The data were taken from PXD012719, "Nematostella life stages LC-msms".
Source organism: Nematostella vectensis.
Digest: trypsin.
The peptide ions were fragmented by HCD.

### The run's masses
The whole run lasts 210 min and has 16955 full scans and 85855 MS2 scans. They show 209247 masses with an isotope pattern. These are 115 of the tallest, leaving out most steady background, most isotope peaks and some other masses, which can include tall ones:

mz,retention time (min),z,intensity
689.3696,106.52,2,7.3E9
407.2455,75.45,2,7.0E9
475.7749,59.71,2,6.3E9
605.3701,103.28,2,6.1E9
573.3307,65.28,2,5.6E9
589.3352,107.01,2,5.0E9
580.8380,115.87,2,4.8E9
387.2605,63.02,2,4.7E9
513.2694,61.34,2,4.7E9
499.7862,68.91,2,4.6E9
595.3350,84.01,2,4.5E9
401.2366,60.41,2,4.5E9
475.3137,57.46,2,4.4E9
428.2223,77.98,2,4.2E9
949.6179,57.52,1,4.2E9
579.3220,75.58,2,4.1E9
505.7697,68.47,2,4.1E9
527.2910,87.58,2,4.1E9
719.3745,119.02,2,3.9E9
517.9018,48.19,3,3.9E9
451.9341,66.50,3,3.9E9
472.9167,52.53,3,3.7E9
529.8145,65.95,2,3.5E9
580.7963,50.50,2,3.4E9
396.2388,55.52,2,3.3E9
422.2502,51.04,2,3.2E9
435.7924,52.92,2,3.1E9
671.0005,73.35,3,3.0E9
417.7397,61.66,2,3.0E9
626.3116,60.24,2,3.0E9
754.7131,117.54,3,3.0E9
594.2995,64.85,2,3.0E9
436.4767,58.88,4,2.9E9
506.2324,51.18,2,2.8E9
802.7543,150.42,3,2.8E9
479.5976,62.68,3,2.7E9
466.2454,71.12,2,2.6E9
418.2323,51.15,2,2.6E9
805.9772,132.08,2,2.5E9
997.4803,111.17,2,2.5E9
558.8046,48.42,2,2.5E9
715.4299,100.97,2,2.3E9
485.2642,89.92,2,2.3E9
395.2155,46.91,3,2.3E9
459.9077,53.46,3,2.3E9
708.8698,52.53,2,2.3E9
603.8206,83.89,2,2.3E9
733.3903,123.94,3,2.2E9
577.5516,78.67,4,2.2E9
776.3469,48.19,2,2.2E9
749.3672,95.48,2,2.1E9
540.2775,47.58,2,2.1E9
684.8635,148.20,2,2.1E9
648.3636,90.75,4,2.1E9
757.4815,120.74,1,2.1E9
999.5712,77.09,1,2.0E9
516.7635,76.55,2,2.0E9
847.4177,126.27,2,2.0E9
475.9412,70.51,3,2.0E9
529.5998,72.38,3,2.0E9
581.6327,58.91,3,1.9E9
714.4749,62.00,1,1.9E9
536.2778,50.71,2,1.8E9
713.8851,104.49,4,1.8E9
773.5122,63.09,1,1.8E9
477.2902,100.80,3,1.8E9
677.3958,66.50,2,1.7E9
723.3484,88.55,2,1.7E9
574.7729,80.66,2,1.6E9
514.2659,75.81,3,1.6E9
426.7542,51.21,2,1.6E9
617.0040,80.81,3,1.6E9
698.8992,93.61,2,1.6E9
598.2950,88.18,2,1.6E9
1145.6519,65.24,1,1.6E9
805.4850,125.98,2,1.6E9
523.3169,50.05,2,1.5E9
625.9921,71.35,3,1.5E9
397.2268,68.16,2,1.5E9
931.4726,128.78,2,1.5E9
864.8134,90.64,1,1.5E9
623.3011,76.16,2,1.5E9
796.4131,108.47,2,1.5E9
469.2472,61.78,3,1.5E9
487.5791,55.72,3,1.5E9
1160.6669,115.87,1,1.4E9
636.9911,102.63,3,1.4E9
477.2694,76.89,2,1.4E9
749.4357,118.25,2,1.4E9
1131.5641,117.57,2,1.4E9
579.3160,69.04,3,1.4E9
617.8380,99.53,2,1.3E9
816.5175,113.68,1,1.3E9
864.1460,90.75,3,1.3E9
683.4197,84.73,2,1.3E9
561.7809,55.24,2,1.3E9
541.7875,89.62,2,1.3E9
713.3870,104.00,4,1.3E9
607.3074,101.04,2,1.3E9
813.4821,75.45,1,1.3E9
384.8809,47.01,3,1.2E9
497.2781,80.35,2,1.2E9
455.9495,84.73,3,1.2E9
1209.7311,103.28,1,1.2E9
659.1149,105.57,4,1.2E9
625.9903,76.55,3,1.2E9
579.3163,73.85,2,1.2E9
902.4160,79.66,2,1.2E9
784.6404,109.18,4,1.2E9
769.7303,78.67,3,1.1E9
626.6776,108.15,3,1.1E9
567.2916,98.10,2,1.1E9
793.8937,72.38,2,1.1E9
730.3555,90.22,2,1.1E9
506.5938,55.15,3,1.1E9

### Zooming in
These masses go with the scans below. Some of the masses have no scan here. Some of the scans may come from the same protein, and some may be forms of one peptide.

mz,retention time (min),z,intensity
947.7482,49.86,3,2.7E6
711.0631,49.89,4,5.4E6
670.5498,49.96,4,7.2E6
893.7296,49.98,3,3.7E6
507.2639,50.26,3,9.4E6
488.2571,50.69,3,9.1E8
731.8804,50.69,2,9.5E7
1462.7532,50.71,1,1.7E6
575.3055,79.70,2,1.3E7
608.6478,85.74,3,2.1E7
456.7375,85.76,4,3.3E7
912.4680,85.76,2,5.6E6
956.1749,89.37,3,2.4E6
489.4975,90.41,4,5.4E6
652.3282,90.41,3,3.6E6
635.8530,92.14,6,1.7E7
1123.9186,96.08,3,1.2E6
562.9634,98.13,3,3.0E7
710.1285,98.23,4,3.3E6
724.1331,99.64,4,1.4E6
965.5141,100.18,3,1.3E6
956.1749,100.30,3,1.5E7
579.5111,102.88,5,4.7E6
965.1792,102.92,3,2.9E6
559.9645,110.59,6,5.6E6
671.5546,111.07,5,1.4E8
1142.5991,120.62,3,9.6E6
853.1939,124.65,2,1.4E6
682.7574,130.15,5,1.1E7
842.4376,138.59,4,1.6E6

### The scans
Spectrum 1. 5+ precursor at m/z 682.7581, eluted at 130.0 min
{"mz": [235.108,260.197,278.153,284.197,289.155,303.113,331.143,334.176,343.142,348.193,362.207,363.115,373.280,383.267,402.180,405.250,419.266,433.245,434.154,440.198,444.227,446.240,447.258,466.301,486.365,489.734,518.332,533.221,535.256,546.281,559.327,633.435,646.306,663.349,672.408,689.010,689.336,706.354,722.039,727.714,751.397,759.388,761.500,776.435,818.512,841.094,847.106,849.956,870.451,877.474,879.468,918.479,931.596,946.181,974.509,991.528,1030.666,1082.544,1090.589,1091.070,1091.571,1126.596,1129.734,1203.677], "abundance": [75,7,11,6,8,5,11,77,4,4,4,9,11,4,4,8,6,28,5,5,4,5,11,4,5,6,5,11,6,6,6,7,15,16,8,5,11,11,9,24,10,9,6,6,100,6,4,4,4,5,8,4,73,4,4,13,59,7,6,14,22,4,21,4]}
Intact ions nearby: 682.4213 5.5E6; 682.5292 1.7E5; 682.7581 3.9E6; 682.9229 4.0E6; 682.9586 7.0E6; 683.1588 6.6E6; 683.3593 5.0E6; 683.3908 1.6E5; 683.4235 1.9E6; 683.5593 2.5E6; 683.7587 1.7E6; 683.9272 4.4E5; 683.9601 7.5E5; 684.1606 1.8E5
Proposed sequence: MAC(cam)AVLLLDKAPTFH(cam)HMQVLVNTVKQEMK
Confidence: very low, 10%
Competing matches: MAC(cam)AVLLLDKAPTFHH(cam)MQVLVNTVKQEMK - very low, 10%; MAC(cam)AVLLLDK(cam)APTFHHMQVLVNTVKQEMK - very low, 5%
Fragments explained for the first candidate: 278.15: y_2 | 535.26: y_4 | 663.35: y_5 | 363.12: b_3 | 434.15: b_4 | 533.22: b_5 | 646.31: b_6 | 759.39: b_7

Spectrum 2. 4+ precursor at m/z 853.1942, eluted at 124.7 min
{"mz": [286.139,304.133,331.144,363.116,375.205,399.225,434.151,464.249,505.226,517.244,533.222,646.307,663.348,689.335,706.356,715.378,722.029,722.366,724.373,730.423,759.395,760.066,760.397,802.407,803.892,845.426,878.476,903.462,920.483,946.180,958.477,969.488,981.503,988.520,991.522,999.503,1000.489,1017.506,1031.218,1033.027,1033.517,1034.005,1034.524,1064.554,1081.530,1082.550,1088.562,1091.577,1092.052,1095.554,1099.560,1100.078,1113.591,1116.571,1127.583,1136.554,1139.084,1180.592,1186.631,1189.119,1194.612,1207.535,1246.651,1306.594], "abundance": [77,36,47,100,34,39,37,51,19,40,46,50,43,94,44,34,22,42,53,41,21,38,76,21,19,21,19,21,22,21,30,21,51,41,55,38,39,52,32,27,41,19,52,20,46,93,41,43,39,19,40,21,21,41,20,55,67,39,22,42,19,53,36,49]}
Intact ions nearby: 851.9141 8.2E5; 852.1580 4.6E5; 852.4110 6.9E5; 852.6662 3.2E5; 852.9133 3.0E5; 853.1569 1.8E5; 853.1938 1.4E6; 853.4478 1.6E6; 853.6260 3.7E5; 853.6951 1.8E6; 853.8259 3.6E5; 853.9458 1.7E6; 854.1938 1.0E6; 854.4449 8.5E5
Proposed sequence: not identified

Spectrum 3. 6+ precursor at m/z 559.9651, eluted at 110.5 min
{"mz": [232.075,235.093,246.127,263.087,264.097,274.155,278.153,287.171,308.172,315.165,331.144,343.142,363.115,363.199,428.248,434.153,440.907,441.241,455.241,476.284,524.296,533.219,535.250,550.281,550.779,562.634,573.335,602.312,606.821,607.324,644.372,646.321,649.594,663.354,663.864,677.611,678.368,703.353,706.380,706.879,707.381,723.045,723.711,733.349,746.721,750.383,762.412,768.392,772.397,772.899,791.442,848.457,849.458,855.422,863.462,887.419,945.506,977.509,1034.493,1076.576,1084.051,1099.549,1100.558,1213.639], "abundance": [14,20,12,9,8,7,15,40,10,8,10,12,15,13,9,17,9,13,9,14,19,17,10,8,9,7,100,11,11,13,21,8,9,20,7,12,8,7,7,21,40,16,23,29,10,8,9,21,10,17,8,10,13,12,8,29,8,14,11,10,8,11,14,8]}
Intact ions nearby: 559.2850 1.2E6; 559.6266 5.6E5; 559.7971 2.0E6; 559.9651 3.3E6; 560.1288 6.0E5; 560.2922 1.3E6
Proposed sequence: MAC(cam)AVLLLDKAPTFHHMQVLVNTVKQEMK with an M+2 precursor
Confidence: high, 90%
Peaks accounted for: 278.15: y_2 | 535.25: y_4 | 663.35: y_5 | 762.41: y_6 | 863.46: y_7 | 977.51: y_8 | 1076.58: y_9 | 1084.05: y_18++ | 723.05: y_18+++ | 746.72: y_19+++ | 363.12: b_3 | 434.15: b_4 | 533.22: b_5 | 646.32: b_17+++

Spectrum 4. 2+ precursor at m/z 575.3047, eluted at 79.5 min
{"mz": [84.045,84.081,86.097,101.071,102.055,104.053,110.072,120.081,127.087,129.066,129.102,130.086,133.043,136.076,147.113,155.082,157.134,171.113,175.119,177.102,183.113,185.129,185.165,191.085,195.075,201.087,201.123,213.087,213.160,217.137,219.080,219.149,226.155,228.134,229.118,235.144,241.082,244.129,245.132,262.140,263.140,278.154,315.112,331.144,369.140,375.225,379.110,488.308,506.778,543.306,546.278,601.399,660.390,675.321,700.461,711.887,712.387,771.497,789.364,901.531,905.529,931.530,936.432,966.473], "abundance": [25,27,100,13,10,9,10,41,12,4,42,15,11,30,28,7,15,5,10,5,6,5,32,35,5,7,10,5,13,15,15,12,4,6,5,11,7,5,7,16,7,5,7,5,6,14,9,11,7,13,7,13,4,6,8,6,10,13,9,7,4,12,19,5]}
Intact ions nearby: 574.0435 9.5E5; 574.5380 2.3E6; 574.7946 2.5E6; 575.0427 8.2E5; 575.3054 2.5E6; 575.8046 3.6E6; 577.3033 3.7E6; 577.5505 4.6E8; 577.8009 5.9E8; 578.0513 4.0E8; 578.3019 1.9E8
Proposed sequence: M(ox)AC(cam)AVLLLDK
Confidence: very high, 99%
Peaks accounted for: 147.11: y_1 | 262.14: y_2 | 375.23: y_3 | 488.31: y_4 | 700.46: y_6 | 771.50: y_7 | 931.53: y_8 | 219.08: b_2 | 379.11: b_3 | 129.10: y_1-H2O | 130.09: y_1-NH3 | 244.13: y_2-H2O | 155.08: b_2-CH4SO | 315.11: b_3-CH4SO | 191.09: a_2 | 543.31: p-CH4SO++ | 331.14: internal-C(cam)AV | 84.08: imm K-NH3 | 86.10: imm L/I | 104.05: imm M | 133.04: imm C(cam)

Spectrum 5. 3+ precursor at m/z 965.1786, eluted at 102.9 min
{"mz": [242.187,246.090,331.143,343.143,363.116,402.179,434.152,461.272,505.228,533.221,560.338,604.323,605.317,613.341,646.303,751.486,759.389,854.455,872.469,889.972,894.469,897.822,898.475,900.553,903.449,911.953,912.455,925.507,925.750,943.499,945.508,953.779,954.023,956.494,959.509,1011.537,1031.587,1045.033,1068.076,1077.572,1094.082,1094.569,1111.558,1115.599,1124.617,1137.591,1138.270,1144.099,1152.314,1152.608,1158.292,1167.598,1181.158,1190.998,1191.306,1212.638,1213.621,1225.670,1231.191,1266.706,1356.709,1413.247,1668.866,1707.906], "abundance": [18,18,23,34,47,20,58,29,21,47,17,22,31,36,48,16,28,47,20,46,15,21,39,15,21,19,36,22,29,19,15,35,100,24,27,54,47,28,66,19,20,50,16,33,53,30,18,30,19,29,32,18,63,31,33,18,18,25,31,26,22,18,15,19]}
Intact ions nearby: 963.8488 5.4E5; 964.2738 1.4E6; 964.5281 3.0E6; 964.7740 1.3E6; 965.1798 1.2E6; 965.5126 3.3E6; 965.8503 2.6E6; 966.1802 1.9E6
Proposed sequence: MAC(cam)AVLLLDKAPTFHH(cam)MQVLVNTVK
Confidence: moderate, 70%
Peaks accounted for: 461.27: y_4 | 560.34: y_5 | 900.55: y_8 | 1031.59: y_9 | 1225.67: y_10 | 613.34: y_10++ | 1707.91: y_14 | 854.46: y_14++ | 889.97: y_15++ | 954.02: y_16++ | 1011.54: y_17++ | 1068.08: y_18++ | 1124.62: y_19++ | 1181.16: y_20++ | 897.82: y_23+++ | 363.12: b_3 | 434.15: b_4 | 533.22: b_5 | 646.30: b_6 | 759.39: b_7 | 872.47: b_8 | 1115.60: b_10 | 1668.87: b_15 | 1167.60: b_20++ | 945.51: y_16-NH3++ | 505.23: a_5 | 959.51: p-NH3+++ | 331.14: internal-C(cam)AV | 402.18: internal-AC(cam)AV

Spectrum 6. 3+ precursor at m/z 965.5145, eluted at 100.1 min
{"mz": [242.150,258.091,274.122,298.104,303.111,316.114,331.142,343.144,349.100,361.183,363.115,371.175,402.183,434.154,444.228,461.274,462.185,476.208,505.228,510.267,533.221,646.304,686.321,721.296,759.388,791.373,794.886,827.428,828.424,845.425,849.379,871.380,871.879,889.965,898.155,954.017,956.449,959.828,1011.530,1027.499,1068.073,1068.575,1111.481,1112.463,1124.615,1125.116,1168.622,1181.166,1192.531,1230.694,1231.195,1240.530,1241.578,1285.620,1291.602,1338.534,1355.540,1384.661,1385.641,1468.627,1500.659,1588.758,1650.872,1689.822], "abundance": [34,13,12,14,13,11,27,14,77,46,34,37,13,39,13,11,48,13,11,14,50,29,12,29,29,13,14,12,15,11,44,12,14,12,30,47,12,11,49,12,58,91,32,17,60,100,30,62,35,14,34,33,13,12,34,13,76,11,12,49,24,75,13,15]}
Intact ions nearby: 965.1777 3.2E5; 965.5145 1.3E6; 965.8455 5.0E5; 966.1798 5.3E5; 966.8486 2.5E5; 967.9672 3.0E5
Proposed sequence: MAC(cam)AVLLLDK(cm)APTFHHMQVLVNTVK
Confidence: very low, 30%
Peaks accounted for: 461.27: y_4 | 1650.87: y_14 | 1068.58: y_18++ | 1125.12: y_19++ | 1231.20: y_21++ | 898.16: y_23+++ | 363.12: b_3 | 434.15: b_4 | 533.22: b_5 | 646.30: b_6 | 759.39: b_7 | 505.23: a_5 | 959.83: p-NH3+++ | 303.11: internal-AC(cam)A | 331.14: internal-C(cam)AV | 402.18: internal-AC(cam)AV | 444.23: internal-C(cam)AVL

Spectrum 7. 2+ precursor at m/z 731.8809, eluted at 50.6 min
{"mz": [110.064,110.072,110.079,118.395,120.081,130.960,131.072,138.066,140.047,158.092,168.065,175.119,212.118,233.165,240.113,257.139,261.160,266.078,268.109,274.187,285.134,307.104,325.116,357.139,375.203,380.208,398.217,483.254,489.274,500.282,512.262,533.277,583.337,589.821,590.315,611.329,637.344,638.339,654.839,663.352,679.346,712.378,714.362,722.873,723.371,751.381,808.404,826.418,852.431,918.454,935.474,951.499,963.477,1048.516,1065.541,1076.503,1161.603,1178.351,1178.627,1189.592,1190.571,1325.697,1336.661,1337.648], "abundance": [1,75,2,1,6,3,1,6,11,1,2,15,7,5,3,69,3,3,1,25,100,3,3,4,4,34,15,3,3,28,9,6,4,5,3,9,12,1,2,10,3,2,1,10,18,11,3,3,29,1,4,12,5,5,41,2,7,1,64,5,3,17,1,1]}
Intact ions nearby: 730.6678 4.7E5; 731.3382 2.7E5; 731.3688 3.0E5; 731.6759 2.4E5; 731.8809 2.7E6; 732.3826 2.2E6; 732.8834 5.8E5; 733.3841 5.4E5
Proposed sequence: HFINVTNHPEVR
Confidence: very high, 99%
Peaks accounted for: 175.12: y_1 | 274.19: y_2 | 500.28: y_4 | 637.34: y_5 | 751.38: y_6 | 852.43: y_7 | 951.50: y_8 | 1065.54: y_9 | 533.28: y_9++ | 1178.63: y_10 | 589.82: y_10++ | 1325.70: y_11 | 663.35: y_11++ | 285.13: b_2 | 398.22: b_3 | 512.26: b_4 | 611.33: b_5 | 712.38: b_6 | 826.42: b_7 | 963.48: b_8 | 158.09: y_1-NH3 | 483.25: y_4-NH3 | 1048.52: y_9-NH3 | 1161.60: y_10-NH3 | 654.84: y_11-NH3++ | 380.21: b_3-H2O | 808.40: b_7-H2O | 257.14: a_2 | 583.34: a_5 | 722.87: p-H2O++ | 723.37: p-NH3++ | 233.17: internal-FI-CO | 261.16: internal-FI | 375.20: internal-FIN | 110.07: imm H | 120.08: imm F

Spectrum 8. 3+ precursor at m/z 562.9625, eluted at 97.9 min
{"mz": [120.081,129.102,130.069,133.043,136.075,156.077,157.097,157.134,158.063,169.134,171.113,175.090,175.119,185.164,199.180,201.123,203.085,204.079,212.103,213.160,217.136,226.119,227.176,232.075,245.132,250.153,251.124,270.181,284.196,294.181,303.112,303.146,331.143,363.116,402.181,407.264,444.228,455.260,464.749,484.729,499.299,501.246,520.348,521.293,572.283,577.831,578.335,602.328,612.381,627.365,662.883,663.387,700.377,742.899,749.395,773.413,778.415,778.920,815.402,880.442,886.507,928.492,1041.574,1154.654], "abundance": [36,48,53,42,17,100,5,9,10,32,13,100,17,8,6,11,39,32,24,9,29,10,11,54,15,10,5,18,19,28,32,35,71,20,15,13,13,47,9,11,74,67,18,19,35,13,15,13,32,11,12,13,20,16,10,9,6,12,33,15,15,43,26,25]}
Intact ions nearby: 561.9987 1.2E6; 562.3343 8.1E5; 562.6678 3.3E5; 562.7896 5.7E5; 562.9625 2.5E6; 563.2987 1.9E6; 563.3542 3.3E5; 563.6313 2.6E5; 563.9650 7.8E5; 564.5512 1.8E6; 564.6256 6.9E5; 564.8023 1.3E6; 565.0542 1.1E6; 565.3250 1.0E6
Proposed sequence: MAC(cam)AVLLLDKAPTFH
Confidence: very high, 99%
Peaks accounted for: 156.08: y_1 | 303.15: y_2 | 501.25: y_4 | 251.12: y_4++ | 572.28: y_5 | 700.38: y_6 | 815.40: y_7 | 928.49: y_8 | 464.75: y_8++ | 1041.57: y_9 | 521.29: y_9++ | 1154.65: y_10 | 577.83: y_10++ | 627.37: y_11++ | 662.88: y_12++ | 742.90: y_13++ | 778.42: y_14++ | 203.09: b_2 | 363.12: b_3 | 175.09: a_2 | 171.11: internal-AV | 185.16: internal-VL-CO | 199.18: internal-LL-CO | 204.08: internal-AC(cam)-CO | 213.16: internal-VL | 227.18: internal-LL | 232.08: internal-AC(cam) | 284.20: internal-AVL | 303.11: internal-AC(cam)A | 331.14: internal-C(cam)AV | 402.18: internal-AC(cam)AV | 444.23: internal-C(cam)AVL | 120.08: imm F | 133.04: imm C(cam) | 578.34: y_10++ 13C | 663.39: y_12++ 13C

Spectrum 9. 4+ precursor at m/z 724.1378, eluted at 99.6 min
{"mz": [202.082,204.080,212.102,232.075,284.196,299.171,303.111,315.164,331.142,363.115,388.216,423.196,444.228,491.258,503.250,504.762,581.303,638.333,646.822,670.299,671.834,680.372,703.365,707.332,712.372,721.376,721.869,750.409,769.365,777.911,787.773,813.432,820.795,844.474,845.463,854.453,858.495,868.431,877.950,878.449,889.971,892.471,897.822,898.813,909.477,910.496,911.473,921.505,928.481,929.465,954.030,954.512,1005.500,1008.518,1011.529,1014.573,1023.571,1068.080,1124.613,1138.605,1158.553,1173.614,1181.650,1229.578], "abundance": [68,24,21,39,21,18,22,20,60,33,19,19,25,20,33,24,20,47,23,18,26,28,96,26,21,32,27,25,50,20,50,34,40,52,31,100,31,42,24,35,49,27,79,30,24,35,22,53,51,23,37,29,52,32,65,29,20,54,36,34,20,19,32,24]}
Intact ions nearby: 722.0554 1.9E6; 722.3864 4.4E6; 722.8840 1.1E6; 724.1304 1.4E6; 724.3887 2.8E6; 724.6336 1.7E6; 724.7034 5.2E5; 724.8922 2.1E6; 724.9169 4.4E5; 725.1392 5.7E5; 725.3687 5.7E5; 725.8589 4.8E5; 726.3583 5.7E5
Proposed sequence: MAC(cam)AVLLLDKAPTFHH(cam)MQVLVNTVK
Confidence: very low, 15%
Competing matches: MAC(cam)AVLLLDKAPTFH(cam)HMQVLVNTVK - very low, 15%; MAC(cam)AVLLLDKAPTFHHM(cam)QVLVNTVK - very low, 5%
Fragments explained for the first candidate: 854.45: y_14++ | 889.97: y_15++ | 954.03: y_16++ | 1011.53: y_17++ | 1068.08: y_18++ | 1124.61: y_19++ | 787.77: y_20+++ | 820.80: y_21+++ | 844.47: y_22+++ | 897.82: y_23+++ | 921.51: y_24+++ | 363.12: b_3 | 1014.57: y_9-NH3 | 284.20: internal-AVL | 303.11: internal-AC(cam)A | 315.16: internal-DKA | 331.14: internal-C(cam)AV | 444.23: internal-C(cam)AVL

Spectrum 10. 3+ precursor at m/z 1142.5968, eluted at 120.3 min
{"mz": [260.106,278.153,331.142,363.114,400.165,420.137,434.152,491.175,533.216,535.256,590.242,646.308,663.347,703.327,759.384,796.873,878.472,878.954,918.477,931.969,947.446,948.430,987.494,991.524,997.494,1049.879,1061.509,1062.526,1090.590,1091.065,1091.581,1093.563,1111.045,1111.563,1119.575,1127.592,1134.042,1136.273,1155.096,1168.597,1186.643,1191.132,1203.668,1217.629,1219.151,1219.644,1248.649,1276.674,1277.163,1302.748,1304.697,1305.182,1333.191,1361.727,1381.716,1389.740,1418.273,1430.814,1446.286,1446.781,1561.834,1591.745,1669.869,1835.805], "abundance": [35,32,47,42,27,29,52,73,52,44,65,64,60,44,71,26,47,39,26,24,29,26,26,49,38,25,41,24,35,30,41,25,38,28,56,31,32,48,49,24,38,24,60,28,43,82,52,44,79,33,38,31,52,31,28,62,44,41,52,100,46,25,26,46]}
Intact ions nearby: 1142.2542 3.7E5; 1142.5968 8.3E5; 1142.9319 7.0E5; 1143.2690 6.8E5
Proposed sequence: no reliable match

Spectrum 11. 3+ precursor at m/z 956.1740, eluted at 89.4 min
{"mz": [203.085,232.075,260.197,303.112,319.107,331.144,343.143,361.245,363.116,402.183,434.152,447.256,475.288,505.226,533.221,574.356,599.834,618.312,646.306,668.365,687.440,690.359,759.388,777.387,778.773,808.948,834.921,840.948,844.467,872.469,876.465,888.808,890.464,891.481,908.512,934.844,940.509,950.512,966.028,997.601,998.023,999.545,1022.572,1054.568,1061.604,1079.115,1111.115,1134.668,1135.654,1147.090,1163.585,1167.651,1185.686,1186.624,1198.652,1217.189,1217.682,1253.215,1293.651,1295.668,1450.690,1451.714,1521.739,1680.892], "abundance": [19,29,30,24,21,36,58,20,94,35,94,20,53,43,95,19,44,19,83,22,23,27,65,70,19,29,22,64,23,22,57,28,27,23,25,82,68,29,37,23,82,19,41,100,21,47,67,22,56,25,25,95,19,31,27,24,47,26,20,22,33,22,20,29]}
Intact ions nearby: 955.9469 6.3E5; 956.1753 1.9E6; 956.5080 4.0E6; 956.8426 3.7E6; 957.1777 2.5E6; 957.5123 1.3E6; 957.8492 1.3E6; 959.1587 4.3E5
Proposed sequence: unassigned

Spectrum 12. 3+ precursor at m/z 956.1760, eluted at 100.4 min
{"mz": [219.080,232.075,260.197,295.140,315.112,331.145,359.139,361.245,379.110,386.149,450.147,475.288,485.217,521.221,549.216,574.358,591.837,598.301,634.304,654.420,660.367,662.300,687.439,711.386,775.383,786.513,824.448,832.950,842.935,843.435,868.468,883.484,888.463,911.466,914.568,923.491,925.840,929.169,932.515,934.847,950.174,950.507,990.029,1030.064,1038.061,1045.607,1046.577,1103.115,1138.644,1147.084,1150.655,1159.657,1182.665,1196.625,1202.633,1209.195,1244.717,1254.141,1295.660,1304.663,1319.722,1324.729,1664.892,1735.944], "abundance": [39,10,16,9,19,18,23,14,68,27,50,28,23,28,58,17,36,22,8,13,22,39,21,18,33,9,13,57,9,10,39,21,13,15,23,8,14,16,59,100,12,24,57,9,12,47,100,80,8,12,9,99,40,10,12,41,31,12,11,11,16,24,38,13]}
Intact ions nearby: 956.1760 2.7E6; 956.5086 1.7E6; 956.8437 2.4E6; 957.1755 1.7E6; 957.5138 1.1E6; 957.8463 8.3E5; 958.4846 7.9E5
Proposed sequence: not identified

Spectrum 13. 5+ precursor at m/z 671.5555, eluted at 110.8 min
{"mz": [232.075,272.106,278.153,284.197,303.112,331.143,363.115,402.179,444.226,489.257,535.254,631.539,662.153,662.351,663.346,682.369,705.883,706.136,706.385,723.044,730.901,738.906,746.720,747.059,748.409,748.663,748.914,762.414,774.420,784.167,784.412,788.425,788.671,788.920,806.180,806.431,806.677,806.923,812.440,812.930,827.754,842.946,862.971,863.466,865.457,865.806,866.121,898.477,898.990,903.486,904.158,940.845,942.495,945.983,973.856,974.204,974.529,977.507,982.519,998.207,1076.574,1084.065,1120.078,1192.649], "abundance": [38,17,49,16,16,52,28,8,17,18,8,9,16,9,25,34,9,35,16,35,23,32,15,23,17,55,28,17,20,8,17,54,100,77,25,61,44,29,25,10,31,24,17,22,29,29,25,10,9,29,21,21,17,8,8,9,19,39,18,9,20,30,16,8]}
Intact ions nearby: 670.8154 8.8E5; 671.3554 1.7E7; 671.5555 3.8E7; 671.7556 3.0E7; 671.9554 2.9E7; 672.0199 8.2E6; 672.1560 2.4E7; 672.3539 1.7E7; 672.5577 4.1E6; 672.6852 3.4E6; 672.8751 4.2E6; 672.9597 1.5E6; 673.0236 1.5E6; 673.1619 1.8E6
Proposed sequence: MAC(cam)AVLLLDKAPTFHHMQVLVNTVKQEMK with an M+1 precursor
Confidence: very high, 99%
Peaks accounted for: 278.15: y_2 | 535.25: y_4 | 663.35: y_5 | 762.41: y_6 | 863.47: y_7 | 977.51: y_8 | 489.26: y_8++ | 1076.57: y_9 | 774.42: y_13++ | 842.95: y_14++ | 1084.07: y_18++ | 723.04: y_18+++ | 746.72: y_19+++ | 827.75: y_21+++ | 865.46: y_22+++ | 940.85: y_24+++ | 363.12: b_3 | 284.20: internal-AVL | 303.11: internal-AC(cam)A | 331.14: internal-C(cam)AV | 402.18: internal-AC(cam)AV | 444.23: internal-C(cam)AVL | 747.06: y_19+++ 13C

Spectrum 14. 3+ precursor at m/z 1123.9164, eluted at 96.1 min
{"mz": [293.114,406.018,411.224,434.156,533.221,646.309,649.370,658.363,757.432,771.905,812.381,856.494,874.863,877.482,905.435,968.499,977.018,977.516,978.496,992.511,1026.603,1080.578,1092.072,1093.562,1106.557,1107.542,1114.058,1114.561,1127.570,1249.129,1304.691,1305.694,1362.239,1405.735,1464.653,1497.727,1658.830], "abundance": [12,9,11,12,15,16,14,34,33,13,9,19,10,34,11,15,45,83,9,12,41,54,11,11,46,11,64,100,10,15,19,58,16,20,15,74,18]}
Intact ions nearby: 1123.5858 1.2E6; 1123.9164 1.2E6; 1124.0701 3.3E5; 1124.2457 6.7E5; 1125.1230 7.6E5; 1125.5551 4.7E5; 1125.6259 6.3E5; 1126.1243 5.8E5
Proposed sequence: MAC(cam)AVLLLDKAPTFHHM(ox)QVLVNTVKQEMK with an M+1 precursor
Confidence: high, 85%
Peaks accounted for: 977.52: y_8 | 1092.07: y_18++ | 1127.57: y_19++ | 1249.13: y_21++ | 1305.69: y_22++ | 1362.24: y_23++ | 434.16: b_4 | 533.22: b_5 | 646.31: b_6

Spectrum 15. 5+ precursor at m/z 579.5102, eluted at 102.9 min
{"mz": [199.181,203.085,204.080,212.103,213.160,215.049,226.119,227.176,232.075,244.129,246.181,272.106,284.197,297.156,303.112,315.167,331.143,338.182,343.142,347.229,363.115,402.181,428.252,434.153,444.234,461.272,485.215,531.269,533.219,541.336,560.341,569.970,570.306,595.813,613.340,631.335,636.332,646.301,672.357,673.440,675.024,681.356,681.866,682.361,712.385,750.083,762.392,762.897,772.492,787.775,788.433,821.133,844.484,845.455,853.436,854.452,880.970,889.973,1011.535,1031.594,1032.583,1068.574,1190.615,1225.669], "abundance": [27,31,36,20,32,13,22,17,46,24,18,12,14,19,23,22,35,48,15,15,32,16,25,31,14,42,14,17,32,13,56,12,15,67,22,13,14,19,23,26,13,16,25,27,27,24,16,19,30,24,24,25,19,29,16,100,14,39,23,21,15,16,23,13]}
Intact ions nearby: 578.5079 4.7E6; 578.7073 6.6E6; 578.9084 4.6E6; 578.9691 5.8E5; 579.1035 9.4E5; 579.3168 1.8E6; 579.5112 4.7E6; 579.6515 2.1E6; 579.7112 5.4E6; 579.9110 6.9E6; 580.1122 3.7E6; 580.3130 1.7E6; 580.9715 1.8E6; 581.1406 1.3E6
Compared with scan 8, this peptide measures about 1206.65 Da heavier. Shared peaks include that scan's b_2 and b_3. Moved by the same mass, divided by the ion's charge: that scan's y_4++ to 854.45 (y_14++ here).
Proposed sequence: MAC(cam)AVLLLDKAPTFHH(cam)MQVLVNTVK
Confidence: high, 85%
Peaks accounted for: 246.18: y_2 | 347.23: y_3 | 461.27: y_4 | 560.34: y_5 | 772.49: y_7 | 1031.59: y_9 | 1225.67: y_10 | 613.34: y_10++ | 681.87: y_11++ | 854.45: y_14++ | 569.97: y_14+++ | 889.97: y_15++ | 1011.54: y_17++ | 712.39: y_18+++ | 750.08: y_19+++ | 787.78: y_20+++ | 844.48: y_22+++ | 203.09: b_2 | 363.12: b_3 | 434.15: b_4 | 533.22: b_5 | 646.30: b_6 | 845.46: y_14-H2O++ | 880.97: y_15-H2O++ | 199.18: internal-LL-CO | 204.08: internal-AC(cam)-CO | 213.16: internal-VL | 227.18: internal-LL | 232.08: internal-AC(cam) | 244.13: internal-DK | 284.20: internal-AVL | 303.11: internal-AC(cam)A | 315.17: internal-DKA | 331.14: internal-C(cam)AV | 402.18: internal-AC(cam)AV | 428.25: internal-LDKA | 570.31: y_14+++ 13C

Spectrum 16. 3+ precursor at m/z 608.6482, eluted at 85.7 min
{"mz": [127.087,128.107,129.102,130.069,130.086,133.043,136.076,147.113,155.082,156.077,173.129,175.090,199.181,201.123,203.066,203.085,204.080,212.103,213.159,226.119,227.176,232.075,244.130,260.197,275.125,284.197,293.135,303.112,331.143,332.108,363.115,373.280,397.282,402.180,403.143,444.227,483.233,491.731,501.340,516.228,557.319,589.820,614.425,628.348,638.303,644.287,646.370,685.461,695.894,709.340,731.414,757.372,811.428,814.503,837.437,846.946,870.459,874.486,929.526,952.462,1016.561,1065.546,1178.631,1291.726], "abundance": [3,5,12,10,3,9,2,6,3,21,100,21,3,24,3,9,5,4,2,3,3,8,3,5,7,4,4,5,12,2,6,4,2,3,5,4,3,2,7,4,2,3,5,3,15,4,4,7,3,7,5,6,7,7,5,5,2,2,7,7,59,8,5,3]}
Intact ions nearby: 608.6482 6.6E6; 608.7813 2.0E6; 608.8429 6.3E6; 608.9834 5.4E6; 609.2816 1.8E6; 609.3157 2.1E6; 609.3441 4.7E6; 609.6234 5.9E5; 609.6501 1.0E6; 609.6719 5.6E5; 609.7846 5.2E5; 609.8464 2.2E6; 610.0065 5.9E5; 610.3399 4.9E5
Against scan 8, this peptide measures about 137.06 Da heavier. The peaks in common include scan 8's b_2, b_3 and y_1. Moved by the same mass: scan 8's y_4 to 638.30 (y_5 here), y_5 to 709.34 (y_6 here), y_6 to 837.44 (y_7 here), y_7 to 952.46 (y_8 here), y_8 to 1065.55 (y_9 here).
Proposed sequence: MAC(cam)AVLLLDKAPTFHH
Confidence: very high, 99%
Peaks accounted for: 156.08: y_1 | 293.14: y_2 | 638.30: y_5 | 709.34: y_6 | 837.44: y_7 | 952.46: y_8 | 1065.55: y_9 | 1178.63: y_10 | 589.82: y_10++ | 1291.73: y_11 | 695.89: y_12++ | 731.41: y_13++ | 811.43: y_14++ | 846.95: y_15++ | 203.09: b_2 | 363.12: b_3 | 275.13: y_2-H2O | 175.09: a_2 | 284.20: internal-AVL | 303.11: internal-AC(cam)A | 331.14: internal-C(cam)AV | 397.28: internal-AVLL | 402.18: internal-AC(cam)AV | 444.23: internal-C(cam)AVL | 483.23: internal-PTFH | 133.04: imm C(cam)

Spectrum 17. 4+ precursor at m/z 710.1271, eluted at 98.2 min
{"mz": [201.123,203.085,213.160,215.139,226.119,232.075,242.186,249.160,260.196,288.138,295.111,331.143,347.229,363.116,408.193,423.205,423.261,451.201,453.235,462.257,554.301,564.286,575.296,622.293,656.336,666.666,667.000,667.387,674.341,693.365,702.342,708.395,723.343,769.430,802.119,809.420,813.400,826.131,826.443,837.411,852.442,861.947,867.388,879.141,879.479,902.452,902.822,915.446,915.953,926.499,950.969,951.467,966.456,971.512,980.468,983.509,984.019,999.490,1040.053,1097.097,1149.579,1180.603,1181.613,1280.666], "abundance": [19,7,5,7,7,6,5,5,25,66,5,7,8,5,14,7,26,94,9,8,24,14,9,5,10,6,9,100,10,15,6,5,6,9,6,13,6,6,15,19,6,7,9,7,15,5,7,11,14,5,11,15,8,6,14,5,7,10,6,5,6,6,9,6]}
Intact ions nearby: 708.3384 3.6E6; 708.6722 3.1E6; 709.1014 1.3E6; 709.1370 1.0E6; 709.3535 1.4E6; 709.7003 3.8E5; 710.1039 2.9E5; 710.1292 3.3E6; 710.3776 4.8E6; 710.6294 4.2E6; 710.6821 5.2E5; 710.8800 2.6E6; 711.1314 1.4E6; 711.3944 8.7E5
Against scan 15, this peptide measures about 56.04 Da lighter. Recurring here: scan 15's b_2, b_3 and y_3. Shifted by that mass, divided by the ion's charge: scan 15's y_14++ to 826.44, y_15++ to 861.95, y_17++ to 983.51.
Proposed sequence: MAC(cam)AVLLLDKAPTFHHMQVLVN(deam)TVK
Confidence: moderate, 75%
Peaks accounted for: 347.23: y_3 | 462.26: y_4 | 826.44: y_14++ | 861.95: y_15++ | 983.51: y_17++ | 1040.05: y_18++ | 802.12: y_21+++ | 879.14: y_23+++ | 902.82: y_24+++ | 203.09: b_2 | 363.12: b_3 | 879.48: y_23+++ 13C | 984.02: y_17++ 13C

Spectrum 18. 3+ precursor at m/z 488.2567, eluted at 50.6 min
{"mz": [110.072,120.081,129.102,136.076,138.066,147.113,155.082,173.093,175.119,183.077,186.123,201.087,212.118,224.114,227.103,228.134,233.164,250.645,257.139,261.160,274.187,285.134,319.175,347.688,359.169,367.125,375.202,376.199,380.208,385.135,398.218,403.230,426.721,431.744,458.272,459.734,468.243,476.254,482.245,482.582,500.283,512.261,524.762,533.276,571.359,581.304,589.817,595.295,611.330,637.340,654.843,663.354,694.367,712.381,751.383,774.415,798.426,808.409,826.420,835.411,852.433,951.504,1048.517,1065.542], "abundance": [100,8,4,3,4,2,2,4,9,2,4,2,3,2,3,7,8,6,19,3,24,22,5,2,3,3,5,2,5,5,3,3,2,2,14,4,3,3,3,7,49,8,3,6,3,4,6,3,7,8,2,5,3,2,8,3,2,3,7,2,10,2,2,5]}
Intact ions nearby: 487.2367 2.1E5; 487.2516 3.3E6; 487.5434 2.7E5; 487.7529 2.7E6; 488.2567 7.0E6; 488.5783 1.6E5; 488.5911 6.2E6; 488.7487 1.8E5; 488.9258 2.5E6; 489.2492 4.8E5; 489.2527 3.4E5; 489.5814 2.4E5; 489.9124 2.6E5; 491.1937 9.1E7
The same neutral mass as scan 7, at another charge and at about the same time. The peaks in common include scan 7's y_5, y_6, y_7, y_8, y_9, y_9++, y_10++ and y_11++.
Proposed sequence: HFINVTNHPEVR
Confidence: very high, 99%
Peaks accounted for: 175.12: y_1 | 274.19: y_2 | 403.23: y_3 | 500.28: y_4 | 250.65: y_4++ | 637.34: y_5 | 319.18: y_5++ | 751.38: y_6 | 376.20: y_6++ | 852.43: y_7 | 426.72: y_7++ | 951.50: y_8 | 476.25: y_8++ | 1065.54: y_9 | 533.28: y_9++ | 589.82: y_10++ | 663.35: y_11++ | 285.13: b_2 | 398.22: b_3 | 512.26: b_4 | 611.33: b_5 | 712.38: b_6 | 826.42: b_7 | 482.25: b_8++ | 595.30: b_10++ | 835.41: y_7-NH3 | 1048.52: y_9-NH3 | 524.76: y_9-NH3++ | 581.30: y_10-NH3++ | 654.84: y_11-NH3++ | 380.21: b_3-H2O | 694.37: b_6-H2O | 347.69: b_6-H2O++ | 808.41: b_7-H2O | 257.14: a_2 | 798.43: a_7 | 482.58: p-NH3+++ | 227.10: internal-PE | 228.13: internal-IN | 233.16: internal-FI-CO | 261.16: internal-FI | 375.20: internal-FIN | 110.07: imm H | 120.08: imm F

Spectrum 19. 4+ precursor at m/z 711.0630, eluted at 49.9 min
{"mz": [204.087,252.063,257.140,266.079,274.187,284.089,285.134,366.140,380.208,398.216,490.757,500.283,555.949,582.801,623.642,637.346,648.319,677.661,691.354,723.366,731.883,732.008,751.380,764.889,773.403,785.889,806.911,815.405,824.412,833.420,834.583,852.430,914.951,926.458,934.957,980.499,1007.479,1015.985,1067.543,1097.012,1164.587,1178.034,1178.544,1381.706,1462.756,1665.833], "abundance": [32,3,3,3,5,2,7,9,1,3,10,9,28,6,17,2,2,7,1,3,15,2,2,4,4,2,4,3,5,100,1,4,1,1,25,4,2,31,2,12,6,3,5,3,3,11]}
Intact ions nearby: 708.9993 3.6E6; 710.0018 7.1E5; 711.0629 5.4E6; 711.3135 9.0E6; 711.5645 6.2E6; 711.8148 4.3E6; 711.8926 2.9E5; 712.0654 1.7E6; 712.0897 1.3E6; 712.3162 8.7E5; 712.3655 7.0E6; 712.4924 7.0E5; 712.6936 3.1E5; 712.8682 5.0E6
Proposed sequence: HFIN(HexNAc2Hex6)VTNHPEVR
Confidence: high, 90%
Peaks accounted for: 274.19: y_2 | 500.28: y_4 | 637.35: y_5 | 751.38: y_6 | 852.43: y_7 | 285.13: b_2 | 398.22: b_3 | 380.21: b_3-H2O | 257.14: a_2 | 204.09: HexNAc | 366.14: HexHexNAc | 555.95: Y1+++ | 623.64: Y2+++ | 677.66: Y3+++ | 731.88: Y0++ | 833.42: Y1++ | 934.96: Y2++ | 1015.99: Y3++ | 1097.01: Y4++ | 1178.03: Y5++ | 1462.76: Y0 | 1665.83: Y1 | 1178.54: Y5++ 13C

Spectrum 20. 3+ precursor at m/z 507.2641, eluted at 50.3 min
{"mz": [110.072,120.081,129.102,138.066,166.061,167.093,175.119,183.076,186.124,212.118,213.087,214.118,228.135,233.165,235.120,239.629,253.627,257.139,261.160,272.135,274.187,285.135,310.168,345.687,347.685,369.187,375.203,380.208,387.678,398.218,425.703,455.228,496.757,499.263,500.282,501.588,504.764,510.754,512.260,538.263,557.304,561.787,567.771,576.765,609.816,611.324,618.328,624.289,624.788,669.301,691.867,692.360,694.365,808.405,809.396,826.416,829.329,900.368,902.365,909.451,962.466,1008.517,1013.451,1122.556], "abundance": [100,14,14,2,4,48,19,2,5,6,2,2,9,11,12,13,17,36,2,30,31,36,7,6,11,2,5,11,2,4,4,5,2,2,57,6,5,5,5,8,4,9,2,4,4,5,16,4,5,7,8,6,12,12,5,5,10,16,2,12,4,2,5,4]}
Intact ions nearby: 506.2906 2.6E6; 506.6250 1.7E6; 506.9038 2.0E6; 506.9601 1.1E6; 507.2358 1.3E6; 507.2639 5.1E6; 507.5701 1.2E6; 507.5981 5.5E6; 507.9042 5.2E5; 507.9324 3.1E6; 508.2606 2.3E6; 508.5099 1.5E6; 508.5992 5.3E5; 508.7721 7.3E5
Against scan 18, this peptide measures about 57.02 Da heavier. Shared peaks include that scan's b_2, b_3, b_4, b_5, b_7, y_1, y_2 and y_4. Moved by the same mass, divided by the ion's charge: that scan's b_8++ to 510.75, y_5 to 694.37, y_5++ to 347.69, y_6 to 808.41, y_7 to 909.45.
Proposed sequence: HFINVTNH(cam)PEVR
Confidence: high, 90%
Peaks accounted for: 175.12: y_1 | 274.19: y_2 | 500.28: y_4 | 694.37: y_5 | 347.69: y_5++ | 808.41: y_6 | 909.45: y_7 | 455.23: y_7++ | 1008.52: y_8 | 504.76: y_8++ | 1122.56: y_9 | 561.79: y_9++ | 618.33: y_10++ | 691.87: y_11++ | 285.14: b_2 | 398.22: b_3 | 512.26: b_4 | 611.32: b_5 | 826.42: b_7 | 510.75: b_8++ | 609.82: y_10-NH3++ | 380.21: b_3-H2O | 809.40: b_7-NH3 | 257.14: a_2 | 501.59: p-NH3+++ | 186.12: internal-NV-CO | 214.12: internal-NV | 228.14: internal-IN | 233.17: internal-FI-CO | 261.16: internal-FI | 375.20: internal-FIN | 110.07: imm H | 120.08: imm F

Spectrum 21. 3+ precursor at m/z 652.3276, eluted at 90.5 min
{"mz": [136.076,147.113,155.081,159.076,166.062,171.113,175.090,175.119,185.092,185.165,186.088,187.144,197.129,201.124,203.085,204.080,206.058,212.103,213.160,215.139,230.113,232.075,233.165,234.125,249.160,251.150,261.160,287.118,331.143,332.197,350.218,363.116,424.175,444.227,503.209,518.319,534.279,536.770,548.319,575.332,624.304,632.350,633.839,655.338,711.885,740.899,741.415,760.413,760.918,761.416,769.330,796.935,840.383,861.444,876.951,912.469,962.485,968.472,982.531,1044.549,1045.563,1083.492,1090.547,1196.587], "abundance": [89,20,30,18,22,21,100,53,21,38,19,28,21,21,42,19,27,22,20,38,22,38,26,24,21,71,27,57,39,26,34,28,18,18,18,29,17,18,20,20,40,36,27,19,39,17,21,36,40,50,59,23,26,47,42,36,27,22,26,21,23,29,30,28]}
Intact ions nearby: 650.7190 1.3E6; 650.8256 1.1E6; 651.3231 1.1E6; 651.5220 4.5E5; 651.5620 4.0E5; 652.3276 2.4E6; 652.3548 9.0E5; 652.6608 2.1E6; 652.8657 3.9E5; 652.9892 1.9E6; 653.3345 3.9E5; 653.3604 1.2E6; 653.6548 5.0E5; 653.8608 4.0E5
Against scan 16, the neutral mass is about 131.04 Da heavier. The peaks in common include that scan's b_2 and b_3. Shifted by that mass: that scan's y_1 to 287.12 (y_2 here), y_2 to 424.18 (y_3 here), y_6 to 840.38 (y_7 here), y_7 to 968.47 (y_8 here), y_9 to 1196.59 (y_10 here).
Proposed sequence: MAC(cam)AVLLLDKAPTFHHM
Confidence: very high, 99%
Peaks accounted for: 287.12: y_2 | 424.18: y_3 | 840.38: y_7 | 968.47: y_8 | 1196.59: y_10 | 655.34: y_11++ | 711.89: y_12++ | 761.42: y_13++ | 796.94: y_14++ | 876.95: y_15++ | 912.47: y_16++ | 203.09: b_2 | 363.12: b_3 | 633.84: b_12-NH3++ | 175.09: a_2 | 331.14: internal-C(cam)AV | 444.23: internal-C(cam)AVL

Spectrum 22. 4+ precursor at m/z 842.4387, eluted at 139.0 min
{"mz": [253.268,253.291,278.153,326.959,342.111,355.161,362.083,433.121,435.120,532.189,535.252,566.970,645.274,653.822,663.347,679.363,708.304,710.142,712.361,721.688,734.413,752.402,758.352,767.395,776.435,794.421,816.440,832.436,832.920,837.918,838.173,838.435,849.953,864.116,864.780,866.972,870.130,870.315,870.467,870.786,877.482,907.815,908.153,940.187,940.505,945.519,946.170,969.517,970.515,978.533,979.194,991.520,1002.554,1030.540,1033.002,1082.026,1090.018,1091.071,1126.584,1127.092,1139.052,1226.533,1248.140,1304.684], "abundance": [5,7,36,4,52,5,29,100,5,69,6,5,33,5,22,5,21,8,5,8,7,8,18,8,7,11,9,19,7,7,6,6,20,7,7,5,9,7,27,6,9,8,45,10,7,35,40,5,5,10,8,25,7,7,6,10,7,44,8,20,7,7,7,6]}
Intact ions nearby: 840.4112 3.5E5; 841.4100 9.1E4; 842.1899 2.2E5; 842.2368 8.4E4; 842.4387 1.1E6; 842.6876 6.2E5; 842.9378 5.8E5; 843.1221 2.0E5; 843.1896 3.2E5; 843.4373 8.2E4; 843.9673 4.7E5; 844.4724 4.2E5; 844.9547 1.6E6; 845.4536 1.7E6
Proposed sequence: MAC(cam)AVLLLDKAPTFHHMQVLVNTVK(me)QEMK
Confidence: low, 45%
Peaks accounted for: 278.15: y_2 | 535.25: y_4 | 776.44: y_6 | 877.48: y_7 | 991.52: y_8 | 849.95: y_14++ | 566.97: y_14+++ | 1091.07: y_18++ | 1126.58: y_19++ | 1248.14: y_21++ | 832.44: y_21+++ | 1304.68: y_22++ | 870.13: y_22+++ | 907.82: y_23+++ | 945.52: y_24+++ | 978.53: y_25+++ | 1033.00: b_18++ | 1030.54: b_27+++ | 838.17: p-NH3++++ | 1127.09: y_19++ 13C

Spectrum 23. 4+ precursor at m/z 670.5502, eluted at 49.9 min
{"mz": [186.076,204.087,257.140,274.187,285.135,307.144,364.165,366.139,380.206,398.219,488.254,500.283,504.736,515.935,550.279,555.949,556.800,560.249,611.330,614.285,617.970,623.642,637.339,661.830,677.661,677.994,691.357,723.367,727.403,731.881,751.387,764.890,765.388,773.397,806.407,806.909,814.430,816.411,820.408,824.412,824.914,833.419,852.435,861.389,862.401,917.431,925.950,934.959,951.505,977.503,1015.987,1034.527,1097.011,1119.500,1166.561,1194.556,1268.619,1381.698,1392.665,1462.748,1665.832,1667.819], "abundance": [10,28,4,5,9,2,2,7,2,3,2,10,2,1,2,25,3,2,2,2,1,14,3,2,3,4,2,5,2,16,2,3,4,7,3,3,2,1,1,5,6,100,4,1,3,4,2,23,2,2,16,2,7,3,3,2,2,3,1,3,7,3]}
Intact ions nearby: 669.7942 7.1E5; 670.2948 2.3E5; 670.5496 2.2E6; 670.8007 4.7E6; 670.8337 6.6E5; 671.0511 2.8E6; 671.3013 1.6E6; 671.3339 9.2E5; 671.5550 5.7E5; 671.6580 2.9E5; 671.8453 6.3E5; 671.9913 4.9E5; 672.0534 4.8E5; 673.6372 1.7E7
Proposed sequence: HFIN(HexNAc2Hex5)VTNHPEVR
Confidence: high, 90%
Peaks accounted for: 274.19: y_2 | 500.28: y_4 | 637.34: y_5 | 751.39: y_6 | 852.44: y_7 | 951.51: y_8 | 285.14: b_2 | 398.22: b_3 | 611.33: b_5 | 380.21: b_3-H2O | 257.14: a_2 | 186.08: HexNAc-H2O | 204.09: HexNAc | 366.14: HexHexNAc | 488.25: Y0+++ | 555.95: Y1+++ | 623.64: Y2+++ | 677.66: Y3+++ | 731.88: Y0++ | 833.42: Y1++ | 934.96: Y2++ | 1015.99: Y3++ | 1097.01: Y4++ | 1462.75: Y0 | 1665.83: Y1 | 677.99: Y3+++ 13C

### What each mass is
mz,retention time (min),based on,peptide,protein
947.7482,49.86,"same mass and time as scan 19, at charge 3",HFIN(HexNAc2Hex6)VTNHPEVR,Vitellogenin (A7S177)
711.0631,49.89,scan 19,HFIN(HexNAc2Hex6)VTNHPEVR,Vitellogenin (A7S177)
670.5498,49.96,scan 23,HFIN(HexNAc2Hex5)VTNHPEVR,Vitellogenin (A7S177)
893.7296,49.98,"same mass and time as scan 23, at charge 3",HFIN(HexNAc2Hex5)VTNHPEVR,Vitellogenin (A7S177)
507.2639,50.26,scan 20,HFINVTNH(cam)PEVR,Vitellogenin (A7S177)
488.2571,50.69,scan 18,HFINVTNHPEVR,Vitellogenin (A7S177)
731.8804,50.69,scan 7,HFINVTNHPEVR,Vitellogenin (A7S177)
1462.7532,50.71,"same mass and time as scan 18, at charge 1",HFINVTNHPEVR,Vitellogenin (A7S177)
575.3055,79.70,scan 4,M(ox)AC(cam)AVLLLDK,Vitellogenin (A7S177)
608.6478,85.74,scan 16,MAC(cam)AVLLLDKAPTFHH,Vitellogenin (A7S177)
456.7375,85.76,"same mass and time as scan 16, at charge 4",MAC(cam)AVLLLDKAPTFHH,Vitellogenin (A7S177)
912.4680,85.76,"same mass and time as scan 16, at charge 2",MAC(cam)AVLLLDKAPTFHH,Vitellogenin (A7S177)
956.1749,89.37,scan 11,unassigned,-
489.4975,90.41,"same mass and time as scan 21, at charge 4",MAC(cam)AVLLLDKAPTFHHM,Vitellogenin (A7S177)
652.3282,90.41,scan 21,MAC(cam)AVLLLDKAPTFHHM,Vitellogenin (A7S177)
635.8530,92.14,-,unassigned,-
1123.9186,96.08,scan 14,MAC(cam)AVLLLDKAPTFHHM(ox)QVLVNTVKQEMK with an M+1 precursor,Vitellogenin (A7S177)
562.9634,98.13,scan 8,MAC(cam)AVLLLDKAPTFH,Vitellogenin (A7S177)
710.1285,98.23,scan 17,MAC(cam)AVLLLDKAPTFHHMQVLVN(deam)TVK (uncertain),"Vitellogenin (A7S177), if the peptide is right"
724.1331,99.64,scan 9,MAC(cam)AVLLLDKAPTFHH(cam)MQVLVNTVK (only a guess),"Vitellogenin (A7S177), if the peptide is right"
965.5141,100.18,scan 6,MAC(cam)AVLLLDK(cm)APTFHHMQVLVNTVK (only a guess),"Vitellogenin (A7S177), if the peptide is right"
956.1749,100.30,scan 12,unassigned,-
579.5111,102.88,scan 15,MAC(cam)AVLLLDKAPTFHH(cam)MQVLVNTVK,Vitellogenin (A7S177)
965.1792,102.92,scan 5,MAC(cam)AVLLLDKAPTFHH(cam)MQVLVNTVK (uncertain),"Vitellogenin (A7S177), if the peptide is right"
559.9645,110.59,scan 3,MAC(cam)AVLLLDKAPTFHHMQVLVNTVKQEMK with an M+2 precursor,Vitellogenin (A7S177)
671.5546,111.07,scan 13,MAC(cam)AVLLLDKAPTFHHMQVLVNTVKQEMK with an M+1 precursor,Vitellogenin (A7S177)
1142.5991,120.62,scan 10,unassigned,-
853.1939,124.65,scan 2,unassigned,-
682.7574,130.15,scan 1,MAC(cam)AVLLLDKAPTFH(cam)HMQVLVNTVKQEMK (only a guess),"Vitellogenin (A7S177), if the peptide is right"
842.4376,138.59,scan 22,MAC(cam)AVLLLDKAPTFHHMQVLVNTVK(me)QEMK (only a guess),"Vitellogenin (A7S177), if the peptide is right"

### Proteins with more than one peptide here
- Scans 3, 4, 7, 8, 13, 14, 15, 16, 18, 19, 20, 21 and 23: 7 peptides of Vitellogenin (NEMVEDRAFT_v1g205229, A7S177). These scans cover residues 620-660 of its 1488 residues. Scans 1, 5, 6, 9, 17 and 22 may belong here too.